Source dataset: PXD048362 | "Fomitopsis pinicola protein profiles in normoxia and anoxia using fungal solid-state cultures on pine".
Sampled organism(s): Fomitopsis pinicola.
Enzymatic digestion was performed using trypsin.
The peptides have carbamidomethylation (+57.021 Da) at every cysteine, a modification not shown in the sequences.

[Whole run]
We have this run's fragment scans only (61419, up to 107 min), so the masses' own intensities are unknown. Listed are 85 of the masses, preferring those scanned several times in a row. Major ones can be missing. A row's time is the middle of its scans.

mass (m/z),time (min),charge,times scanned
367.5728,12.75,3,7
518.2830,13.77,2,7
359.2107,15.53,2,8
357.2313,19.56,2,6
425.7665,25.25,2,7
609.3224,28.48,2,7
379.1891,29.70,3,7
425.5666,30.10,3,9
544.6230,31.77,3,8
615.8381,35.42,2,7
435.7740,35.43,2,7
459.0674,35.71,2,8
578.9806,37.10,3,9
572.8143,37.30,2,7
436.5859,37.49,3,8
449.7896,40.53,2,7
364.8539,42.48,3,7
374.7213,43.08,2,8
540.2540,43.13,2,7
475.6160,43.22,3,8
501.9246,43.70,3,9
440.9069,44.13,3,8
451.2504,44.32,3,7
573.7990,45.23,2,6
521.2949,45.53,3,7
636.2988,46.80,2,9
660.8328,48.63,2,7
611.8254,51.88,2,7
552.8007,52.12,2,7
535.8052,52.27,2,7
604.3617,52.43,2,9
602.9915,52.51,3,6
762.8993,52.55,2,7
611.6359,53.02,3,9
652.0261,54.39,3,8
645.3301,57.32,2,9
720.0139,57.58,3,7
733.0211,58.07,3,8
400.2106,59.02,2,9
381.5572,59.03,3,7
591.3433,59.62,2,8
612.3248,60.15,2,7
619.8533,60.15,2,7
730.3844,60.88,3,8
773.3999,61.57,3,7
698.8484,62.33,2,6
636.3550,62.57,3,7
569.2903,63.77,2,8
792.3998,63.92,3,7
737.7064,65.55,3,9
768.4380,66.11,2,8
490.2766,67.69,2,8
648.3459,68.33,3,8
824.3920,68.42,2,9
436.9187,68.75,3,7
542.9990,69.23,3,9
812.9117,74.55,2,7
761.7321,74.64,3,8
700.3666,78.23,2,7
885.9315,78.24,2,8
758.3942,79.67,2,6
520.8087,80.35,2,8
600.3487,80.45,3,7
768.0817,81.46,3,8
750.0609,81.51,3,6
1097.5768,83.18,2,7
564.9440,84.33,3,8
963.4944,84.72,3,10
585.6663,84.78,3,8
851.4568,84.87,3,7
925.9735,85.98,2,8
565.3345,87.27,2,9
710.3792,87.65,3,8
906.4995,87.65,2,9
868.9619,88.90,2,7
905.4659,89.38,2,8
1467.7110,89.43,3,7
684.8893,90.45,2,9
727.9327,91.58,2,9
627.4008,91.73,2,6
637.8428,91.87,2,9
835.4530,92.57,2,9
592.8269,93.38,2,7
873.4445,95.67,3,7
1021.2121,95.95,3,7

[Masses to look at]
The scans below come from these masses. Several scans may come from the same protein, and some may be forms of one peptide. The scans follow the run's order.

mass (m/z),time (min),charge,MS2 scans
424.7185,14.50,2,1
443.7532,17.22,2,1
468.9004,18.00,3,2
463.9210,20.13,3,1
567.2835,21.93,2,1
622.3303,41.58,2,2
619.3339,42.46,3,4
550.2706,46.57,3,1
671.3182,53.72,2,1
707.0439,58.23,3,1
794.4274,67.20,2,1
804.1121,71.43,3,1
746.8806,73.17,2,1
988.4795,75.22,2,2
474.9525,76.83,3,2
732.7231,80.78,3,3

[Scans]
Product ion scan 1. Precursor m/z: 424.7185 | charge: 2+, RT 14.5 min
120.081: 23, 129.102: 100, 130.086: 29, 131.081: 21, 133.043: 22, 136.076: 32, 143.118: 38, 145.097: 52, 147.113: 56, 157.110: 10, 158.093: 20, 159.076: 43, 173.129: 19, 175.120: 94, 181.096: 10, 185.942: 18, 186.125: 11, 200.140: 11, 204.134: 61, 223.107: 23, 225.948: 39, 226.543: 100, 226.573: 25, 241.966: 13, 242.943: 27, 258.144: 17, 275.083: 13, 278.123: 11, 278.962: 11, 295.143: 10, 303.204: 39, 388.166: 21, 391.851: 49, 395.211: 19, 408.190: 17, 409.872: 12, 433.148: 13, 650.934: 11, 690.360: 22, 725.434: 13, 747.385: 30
Marked peaks:
ion	m/z
y1 +K	147.11
y2 +G	204.13
y3 +V	303.20
y6 +CNI	690.36
y7 +G	747.39
b2 +TG	159.08
b4 +CN	433.15
y1-H2O	129.10
y1-NH3	130.09
y2-H2O	186.13
a2	131.08
int CNI	388.17
immonium C(cam)	133.04
Top hit: TGCNIVGK, 99%
Source protein: Cysteine synthase 1 (FOMPIDRAFT_147362, S8EH82, Fomitopsis schrenkii)

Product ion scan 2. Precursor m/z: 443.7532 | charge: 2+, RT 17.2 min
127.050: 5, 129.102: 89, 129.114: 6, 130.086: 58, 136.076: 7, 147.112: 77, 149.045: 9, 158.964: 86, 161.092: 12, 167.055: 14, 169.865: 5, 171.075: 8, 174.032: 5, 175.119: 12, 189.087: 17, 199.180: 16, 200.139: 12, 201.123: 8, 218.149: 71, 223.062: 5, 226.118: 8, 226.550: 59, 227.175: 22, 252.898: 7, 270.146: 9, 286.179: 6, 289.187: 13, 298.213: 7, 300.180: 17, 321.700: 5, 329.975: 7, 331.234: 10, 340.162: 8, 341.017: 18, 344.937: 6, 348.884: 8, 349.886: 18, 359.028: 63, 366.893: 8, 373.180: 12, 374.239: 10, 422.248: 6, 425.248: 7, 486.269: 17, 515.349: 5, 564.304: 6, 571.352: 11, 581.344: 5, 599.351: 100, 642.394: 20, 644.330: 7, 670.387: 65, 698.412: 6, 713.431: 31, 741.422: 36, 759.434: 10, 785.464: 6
Marked peaks:
ion	m/z
y1 +K	147.11
y4 +GGI	374.24
y6 +PQ	599.35
y6 2+	300.18
y7 +V	698.41
y8 +S	785.46
b2 +TS	189.09
y1-H2O	129.10
y1-NH3	130.09
b2-H2O	171.08
b3-H2O	270.15
a2	161.09
int PQGG	340.16
Top hit: TSVPQGGIK, 98%
Source protein: 26S proteasome regulatory subunit 8 homolog (FOMPIDRAFT_160050, S8FEP9, Fomitopsis schrenkii)

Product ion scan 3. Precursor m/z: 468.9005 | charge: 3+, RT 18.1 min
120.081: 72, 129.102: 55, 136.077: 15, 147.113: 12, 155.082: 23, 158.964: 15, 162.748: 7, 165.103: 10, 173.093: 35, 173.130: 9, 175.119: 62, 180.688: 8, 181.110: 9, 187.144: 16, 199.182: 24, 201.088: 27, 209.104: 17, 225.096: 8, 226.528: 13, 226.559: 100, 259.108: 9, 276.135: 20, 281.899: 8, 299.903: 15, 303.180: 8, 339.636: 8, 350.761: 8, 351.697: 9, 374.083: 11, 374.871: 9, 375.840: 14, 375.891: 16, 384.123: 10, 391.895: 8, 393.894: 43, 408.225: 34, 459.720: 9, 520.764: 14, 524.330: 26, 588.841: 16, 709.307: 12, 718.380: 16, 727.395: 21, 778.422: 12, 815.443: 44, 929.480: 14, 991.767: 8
Marked peaks:
ion	m/z
y1 +R	175.12
y7	718.38
y8 +P	815.44
y8 2+	408.23
y9 +N	929.48
b2 +AE	201.09
y10-NH3 2+	520.76
a2	173.09
immonium F	120.08
Top hit: AEFQNPGGSVKDR, 90%
Source protein: Cysteine synthase 1 (FOMPIDRAFT_147362, S8EH82, Fomitopsis schrenkii)

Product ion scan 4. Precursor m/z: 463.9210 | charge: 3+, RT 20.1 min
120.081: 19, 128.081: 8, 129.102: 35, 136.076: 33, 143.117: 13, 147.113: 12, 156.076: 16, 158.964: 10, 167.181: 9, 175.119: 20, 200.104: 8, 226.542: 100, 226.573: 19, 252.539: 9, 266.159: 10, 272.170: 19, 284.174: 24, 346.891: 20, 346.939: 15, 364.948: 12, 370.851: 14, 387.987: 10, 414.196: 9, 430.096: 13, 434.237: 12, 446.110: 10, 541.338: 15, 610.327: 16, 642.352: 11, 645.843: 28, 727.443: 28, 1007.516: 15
Marked peaks:
ion	m/z
y1 +K	147.11
y2 +H	284.17
y10 2+	610.33
y11 2+ +A	645.84
b6	642.35
y1-H2O	129.10
y2-H2O	266.16
a2	143.12
immonium Y	136.08
Top hit: VALRSDSYTIHK, 90%
Source protein: 26S proteasome regulatory subunit 8 homolog (FOMPIDRAFT_160050, S8FEP9, Fomitopsis schrenkii)

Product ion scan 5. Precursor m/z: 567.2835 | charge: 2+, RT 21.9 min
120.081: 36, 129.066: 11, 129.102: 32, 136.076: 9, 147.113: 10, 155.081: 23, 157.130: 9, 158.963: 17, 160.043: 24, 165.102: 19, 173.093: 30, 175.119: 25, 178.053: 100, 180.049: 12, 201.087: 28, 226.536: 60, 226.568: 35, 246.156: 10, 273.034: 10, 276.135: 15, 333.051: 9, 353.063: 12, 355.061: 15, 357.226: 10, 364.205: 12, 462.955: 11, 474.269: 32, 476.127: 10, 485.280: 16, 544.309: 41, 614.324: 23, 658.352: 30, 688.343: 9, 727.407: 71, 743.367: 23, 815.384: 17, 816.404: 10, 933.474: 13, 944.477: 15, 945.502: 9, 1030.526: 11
Compared with scan 3, the neutral mass is about 271.13 Da lighter. The peaks in common include that scan's b2. Moved by the same mass: that scan's y8 to 544.31 (y6 here), y9 to 658.35 (y7 here).
Marked peaks:
ion	m/z
y1 +K	147.11
y6	544.31
y7 +N	658.35
y9 +FQ	933.47
b2 +AE	201.09
y1-H2O	129.10
a2	173.09
immonium F	120.08
Top hit: AEFQNPGGSVK, 90%
Source protein: Cysteine synthase 1 (FOMPIDRAFT_147362, S8EH82, Fomitopsis schrenkii)

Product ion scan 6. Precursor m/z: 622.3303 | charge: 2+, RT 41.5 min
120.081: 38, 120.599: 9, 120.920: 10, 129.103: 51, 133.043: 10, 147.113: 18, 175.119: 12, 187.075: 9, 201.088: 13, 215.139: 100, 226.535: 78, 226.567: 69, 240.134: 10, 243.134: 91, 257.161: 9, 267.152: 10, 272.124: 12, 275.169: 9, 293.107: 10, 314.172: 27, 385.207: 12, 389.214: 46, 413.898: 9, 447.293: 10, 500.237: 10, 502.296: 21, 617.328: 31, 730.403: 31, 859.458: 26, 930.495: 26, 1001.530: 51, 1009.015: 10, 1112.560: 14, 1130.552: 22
Marked peaks:
ion	m/z
y1 +K	147.11
y2 +Q	275.17
y3 +N	389.21
y4 +I	502.30
y5 +D	617.33
y6 +L	730.40
y7 +E	859.46
y8 +A	930.50
y9 +A	1001.53
y10 +E	1130.55
b2 +IE	243.13
b3 +A	314.17
b4 +A	385.21
y1-H2O	129.10
y2-H2O	257.16
y10-H2O	1112.56
a2	215.14
int EA	201.09
int EAA	272.12
Top hit: IEAAELDINQK, 99%
Source protein: 26S proteasome regulatory subunit 8 homolog (FOMPIDRAFT_160050, S8FEP9, Fomitopsis schrenkii)

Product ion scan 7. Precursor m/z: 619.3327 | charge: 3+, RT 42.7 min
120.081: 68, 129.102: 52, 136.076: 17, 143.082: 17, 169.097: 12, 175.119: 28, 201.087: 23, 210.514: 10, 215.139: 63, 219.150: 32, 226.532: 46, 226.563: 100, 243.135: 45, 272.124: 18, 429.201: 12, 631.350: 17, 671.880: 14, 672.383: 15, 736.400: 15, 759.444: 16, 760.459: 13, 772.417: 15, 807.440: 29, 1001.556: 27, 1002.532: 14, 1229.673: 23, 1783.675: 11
Against scan 6, this peptide measures about 612.33 Da heavier. The peaks in common include scan 6's b2. Moved by the same mass: that scan's y1 to 759.44 (y6 here), y3 to 1001.56 (y8 here), y5 to 1229.67 (y10 here).
Marked peaks:
ion	m/z
y1 +R	175.12
y5	631.35
y6 +K	759.44
y8 +NQ	1001.56
y10 +DI	1229.67
y11 2+ +L	671.88
y12 2+ +E	736.40
y14 2+ +AA	807.44
b2 +IE	243.14
a2	215.14
int EAA	272.12
int AELD	429.20
y11 2+ isotope	672.38
Top hit: IEAAELDINQKTQNLR, 99%
Source protein: 26S proteasome regulatory subunit 8 homolog (FOMPIDRAFT_160050, S8FEP9, Fomitopsis schrenkii)

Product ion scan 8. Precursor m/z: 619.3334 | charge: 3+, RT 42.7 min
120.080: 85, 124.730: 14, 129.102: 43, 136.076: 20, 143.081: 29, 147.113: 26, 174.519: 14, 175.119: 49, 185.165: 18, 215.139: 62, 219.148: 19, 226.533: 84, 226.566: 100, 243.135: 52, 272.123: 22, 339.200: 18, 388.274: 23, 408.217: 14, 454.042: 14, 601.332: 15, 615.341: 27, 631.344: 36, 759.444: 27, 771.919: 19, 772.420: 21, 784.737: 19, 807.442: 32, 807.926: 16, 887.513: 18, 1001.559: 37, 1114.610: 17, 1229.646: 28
The same precursor as scan 7 and at about the same time. Shared peaks include that scan's b2, y1, y5, y6, y8, y10 and y14 2+.
Marked peaks:
ion	m/z
y1 +R	175.12
y5	631.34
y6 +K	759.44
y7 +Q	887.51
y8 +N	1001.56
y10 +DI	1229.65
y10 2+	615.34
y13 2+ +AEL	771.92
y14 2+ +A	807.44
b2 +IE	243.14
a2	215.14
int EAA	272.12
y13 2+ isotope	772.42
Top hit: IEAAELDINQKTQNLR, 99%
Source protein: 26S proteasome regulatory subunit 8 homolog (FOMPIDRAFT_160050, S8FEP9, Fomitopsis schrenkii)

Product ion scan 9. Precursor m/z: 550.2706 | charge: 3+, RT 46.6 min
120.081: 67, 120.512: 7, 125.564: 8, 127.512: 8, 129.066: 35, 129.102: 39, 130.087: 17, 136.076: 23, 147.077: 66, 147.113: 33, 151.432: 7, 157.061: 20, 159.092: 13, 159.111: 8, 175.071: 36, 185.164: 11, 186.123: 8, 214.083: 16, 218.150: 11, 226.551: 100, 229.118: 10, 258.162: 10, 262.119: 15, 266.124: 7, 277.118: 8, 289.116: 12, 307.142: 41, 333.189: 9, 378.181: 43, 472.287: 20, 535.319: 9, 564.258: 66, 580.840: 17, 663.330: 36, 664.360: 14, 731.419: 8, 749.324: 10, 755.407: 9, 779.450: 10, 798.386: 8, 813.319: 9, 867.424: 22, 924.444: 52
Marked peaks:
ion	m/z
y1 +K	147.11
y2 +A	218.15
y3 2+ +V	159.11
y5 +FA	535.32
y6 +E	664.36
b2 +QH	266.12
y1-H2O	129.10
y1-NH3	130.09
immonium F	120.08
Top hit: QHVTQEDFEFAVAK, 90%
Source protein: 26S proteasome regulatory subunit 8 homolog (FOMPIDRAFT_160050, S8FEP9, Fomitopsis schrenkii)

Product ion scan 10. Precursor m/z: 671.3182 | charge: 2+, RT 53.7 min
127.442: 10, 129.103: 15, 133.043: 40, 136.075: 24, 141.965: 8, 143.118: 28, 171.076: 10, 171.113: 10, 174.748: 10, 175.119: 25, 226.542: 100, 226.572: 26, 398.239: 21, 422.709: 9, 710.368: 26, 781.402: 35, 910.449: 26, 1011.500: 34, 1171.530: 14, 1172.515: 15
Marked peaks:
ion	m/z
y1 +R	175.12
y6	710.37
y7 +A	781.40
y8 +E	910.45
y9 +T	1011.50
y10 +C	1171.53
b2 +GI	171.11
a2	143.12
immonium C(cam)	133.04
immonium Y	136.08
Top hit: GICTEAGMYALR, 99%
Source protein: 26S proteasome regulatory subunit 8 homolog (FOMPIDRAFT_160050, S8FEP9, Fomitopsis schrenkii)

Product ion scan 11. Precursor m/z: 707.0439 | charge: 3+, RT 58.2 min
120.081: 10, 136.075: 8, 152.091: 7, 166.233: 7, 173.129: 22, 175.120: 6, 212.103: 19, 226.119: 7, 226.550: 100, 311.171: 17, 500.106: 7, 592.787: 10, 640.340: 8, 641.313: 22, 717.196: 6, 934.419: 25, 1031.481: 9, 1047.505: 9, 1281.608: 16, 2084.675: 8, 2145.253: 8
Marked peaks:
ion	m/z
y1 +R	175.12
y2 2+ +Q	152.09
y9	934.42
y10 +I	1047.51
y11 2+ +H	592.79
y12 +P	1281.61
y12 2+	641.31
y18 3+	640.34
a2	173.13
int PNV	311.17
Top hit: SIPNVILTPHIGGSTEEAQR, 90%
Source protein: Phosphoglycerate dehydrogenase (DAEQUDRAFT_754869, A0A165T242, Daedalea quercina)

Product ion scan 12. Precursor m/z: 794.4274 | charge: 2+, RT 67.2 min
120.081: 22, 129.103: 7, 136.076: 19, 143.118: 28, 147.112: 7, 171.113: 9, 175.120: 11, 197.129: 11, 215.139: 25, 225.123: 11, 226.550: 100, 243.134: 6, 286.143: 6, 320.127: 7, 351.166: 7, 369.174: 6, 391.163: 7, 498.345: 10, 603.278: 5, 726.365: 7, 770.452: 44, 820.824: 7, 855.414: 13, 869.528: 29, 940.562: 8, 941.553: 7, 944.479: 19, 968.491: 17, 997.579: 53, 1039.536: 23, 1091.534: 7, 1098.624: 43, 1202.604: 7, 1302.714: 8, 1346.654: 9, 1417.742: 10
Marked peaks:
ion	m/z
y1 +R	175.12
y4 +PLI	498.35
y7 +GNT	770.45
y8 +V	869.53
y9 +A	940.56
y10 +G	997.58
y11 +T	1098.62
y13 +GF	1302.71
y14 +D	1417.74
b2 +AV	171.11
b3 +D	286.14
a2	143.12
int DGF	320.13
immonium F	120.08
Top hit: AVDGFTGAVGNTPLIR, 99%
Source protein: Cysteine synthase 1 (FOMPIDRAFT_147362, S8EH82, Fomitopsis schrenkii)
Likely also present: ELGSYALEEYTSVK (2+), giving y1 147.11, b2 243.13, y6 726.37, y7 855.41, y8 968.49, y9 1039.54, y12 1346.65

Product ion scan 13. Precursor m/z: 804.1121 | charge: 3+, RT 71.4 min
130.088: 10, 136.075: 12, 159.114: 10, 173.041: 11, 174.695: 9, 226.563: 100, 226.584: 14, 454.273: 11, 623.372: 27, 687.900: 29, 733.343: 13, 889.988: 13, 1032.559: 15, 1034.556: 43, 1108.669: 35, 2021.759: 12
Marked peaks:
ion	m/z
y10	1034.56
b9	1108.67
b10 2+ +H	623.37
b11 2+ +E	687.90
b15 2+	889.99
b18 2+ +VGE	1032.56
y1-NH3	130.09
immonium Y	136.08
Top hit: LLREELQLLHEPGSYVGEVVK as its M+2 isotope, 90%
Source protein: 26S proteasome regulatory subunit 8 homolog (FOMPIDRAFT_160050, S8FEP9, Fomitopsis schrenkii)

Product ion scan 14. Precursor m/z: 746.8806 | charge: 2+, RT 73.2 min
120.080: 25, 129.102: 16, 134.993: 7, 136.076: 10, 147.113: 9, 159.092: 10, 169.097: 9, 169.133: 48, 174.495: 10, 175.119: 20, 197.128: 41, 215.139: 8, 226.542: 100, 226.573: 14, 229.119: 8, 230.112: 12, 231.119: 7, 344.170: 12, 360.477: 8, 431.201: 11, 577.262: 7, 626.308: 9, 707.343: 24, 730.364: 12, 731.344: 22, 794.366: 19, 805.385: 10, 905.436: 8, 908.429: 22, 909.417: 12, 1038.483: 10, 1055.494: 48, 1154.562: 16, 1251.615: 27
Marked peaks:
ion	m/z
y1 +R	175.12
y6	707.34
y8 +NS	908.43
y9 +F	1055.49
y10 +V	1154.56
y11 +P	1251.62
y11 2+	626.31
immonium F	120.08
Top hit: AGIPVFNSPFSNSR, 99%
Source protein: Phosphoglycerate dehydrogenase (DAEQUDRAFT_754869, A0A165T242, Daedalea quercina)

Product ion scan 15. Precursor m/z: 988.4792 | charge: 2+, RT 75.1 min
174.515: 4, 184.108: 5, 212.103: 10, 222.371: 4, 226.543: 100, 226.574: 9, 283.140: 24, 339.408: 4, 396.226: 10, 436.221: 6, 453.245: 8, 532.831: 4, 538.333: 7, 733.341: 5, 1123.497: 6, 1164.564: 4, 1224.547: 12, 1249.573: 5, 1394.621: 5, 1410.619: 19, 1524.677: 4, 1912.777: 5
Marked peaks:
ion	m/z
y7	733.34
y10 +DQF	1123.50
y11 +T	1224.55
y12 +W	1410.62
b5	453.25
b5-NH3	436.22
int PNA	283.14
int LPNA	396.23
Top hit: GLPNAIWTDQFDNTANAK, 90%
Source protein: Cysteine synthase 1 (FOMPIDRAFT_147362, S8EH82, Fomitopsis schrenkii)

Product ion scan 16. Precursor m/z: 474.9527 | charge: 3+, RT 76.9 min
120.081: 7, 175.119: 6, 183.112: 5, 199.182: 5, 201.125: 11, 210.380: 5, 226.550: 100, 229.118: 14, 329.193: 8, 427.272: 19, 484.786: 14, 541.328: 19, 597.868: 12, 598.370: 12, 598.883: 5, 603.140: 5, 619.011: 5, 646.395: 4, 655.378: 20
Marked peaks:
ion	m/z
y1 +R	175.12
y3 +PG	329.19
y5 +LR	598.37
y8 2+ +AAL	427.27
y9 2+ +D	484.79
y10 2+ +L	541.33
y11 2+ +I	597.87
y12 2+ +D	655.38
b2 +ID	229.12
a2	201.13
Top hit: IDILDAALLRPGR, 99%
Source protein: 26S proteasome regulatory subunit 8 homolog (FOMPIDRAFT_160050, S8FEP9, Fomitopsis schrenkii)

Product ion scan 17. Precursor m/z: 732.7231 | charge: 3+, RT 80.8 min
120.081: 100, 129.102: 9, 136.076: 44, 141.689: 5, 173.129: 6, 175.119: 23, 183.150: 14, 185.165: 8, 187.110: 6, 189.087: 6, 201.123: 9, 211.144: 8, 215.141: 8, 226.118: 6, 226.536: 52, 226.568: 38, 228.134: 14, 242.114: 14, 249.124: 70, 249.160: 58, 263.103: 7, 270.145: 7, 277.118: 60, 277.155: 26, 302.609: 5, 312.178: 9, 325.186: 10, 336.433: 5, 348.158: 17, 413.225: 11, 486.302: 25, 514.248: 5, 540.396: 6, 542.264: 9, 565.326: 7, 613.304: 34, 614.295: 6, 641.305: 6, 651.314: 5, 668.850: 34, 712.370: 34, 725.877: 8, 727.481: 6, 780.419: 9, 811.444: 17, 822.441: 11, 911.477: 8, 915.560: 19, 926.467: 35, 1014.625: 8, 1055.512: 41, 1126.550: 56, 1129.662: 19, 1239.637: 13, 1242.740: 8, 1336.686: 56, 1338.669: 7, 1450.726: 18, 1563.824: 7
Marked peaks:
ion	m/z
y1 +R	175.12
y4 +PTL	486.30
y6 +LK	727.48
y8 +TS	915.56
y9 +V	1014.63
y10 +D	1129.66
y10 2+	565.33
y11 +I	1242.74
b2 +YI	277.16
a2	249.16
immonium F	120.08
immonium Y	136.08
Top hit: YIVDFDSNIDVTSLKPTLR, 90%
Source protein: 26S proteasome regulatory subunit 8 homolog (FOMPIDRAFT_160050, S8FEP9, Fomitopsis schrenkii)

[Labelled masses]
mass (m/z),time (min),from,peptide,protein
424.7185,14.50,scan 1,TGCNIVGK,Cysteine synthase 1 (S8EH82)
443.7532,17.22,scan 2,TSVPQGGIK,26S proteasome regulatory subunit 8 homolog (S8FEP9)
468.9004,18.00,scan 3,AEFQNPGGSVKDR,Cysteine synthase 1 (S8EH82)
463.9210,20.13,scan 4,VALRSDSYTIHK,26S proteasome regulatory subunit 8 homolog (S8FEP9)
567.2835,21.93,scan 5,AEFQNPGGSVK,Cysteine synthase 1 (S8EH82)
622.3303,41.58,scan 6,IEAAELDINQK,26S proteasome regulatory subunit 8 homolog (S8FEP9)
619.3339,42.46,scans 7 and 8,IEAAELDINQKTQNLR,26S proteasome regulatory subunit 8 homolog (S8FEP9)
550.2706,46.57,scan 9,QHVTQEDFEFAVAK,26S proteasome regulatory subunit 8 homolog (S8FEP9)
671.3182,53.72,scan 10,GICTEAGMYALR,26S proteasome regulatory subunit 8 homolog (S8FEP9)
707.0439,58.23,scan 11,SIPNVILTPHIGGSTEEAQR,Phosphoglycerate dehydrogenase (A0A165T242)
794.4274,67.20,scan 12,AVDGFTGAVGNTPLIR,Cysteine synthase 1 (S8EH82)
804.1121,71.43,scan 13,LLREELQLLHEPGSYVGEVVK as its M+2 isotope,26S proteasome regulatory subunit 8 homolog (S8FEP9)
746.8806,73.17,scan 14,AGIPVFNSPFSNSR,Phosphoglycerate dehydrogenase (A0A165T242)
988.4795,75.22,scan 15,GLPNAIWTDQFDNTANAK,Cysteine synthase 1 (S8EH82)
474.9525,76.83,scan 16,IDILDAALLRPGR,26S proteasome regulatory subunit 8 homolog (S8FEP9)
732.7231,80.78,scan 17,YIVDFDSNIDVTSLKPTLR,26S proteasome regulatory subunit 8 homolog (S8FEP9)

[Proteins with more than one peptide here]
- Scans 1, 3, 5, 12 and 15: 5 peptides of Cysteine synthase 1 (FOMPIDRAFT_147362, S8EH82, Fomitopsis schrenkii). These scans cover residues 18-33, 41-61 and 152-169 of its 356 residues.
- Scans 2, 4, 6, 7, 8, 9, 10, 13, 16 and 17: 9 peptides of 26S proteasome regulatory subunit 8 homolog (FOMPIDRAFT_160050, S8FEP9, Fomitopsis schrenkii). These scans cover residues 7-15, 22-37, 52-72, 89-119, 293-305, 356-367 and 371-384 of its 401 residues.
- Scans 11 and 14: 2 peptides of Phosphoglycerate dehydrogenase (DAEQUDRAFT_754869, A0A165T242, Daedalea quercina). These scans cover residues 141-154 and 334-353 of its 464 residues.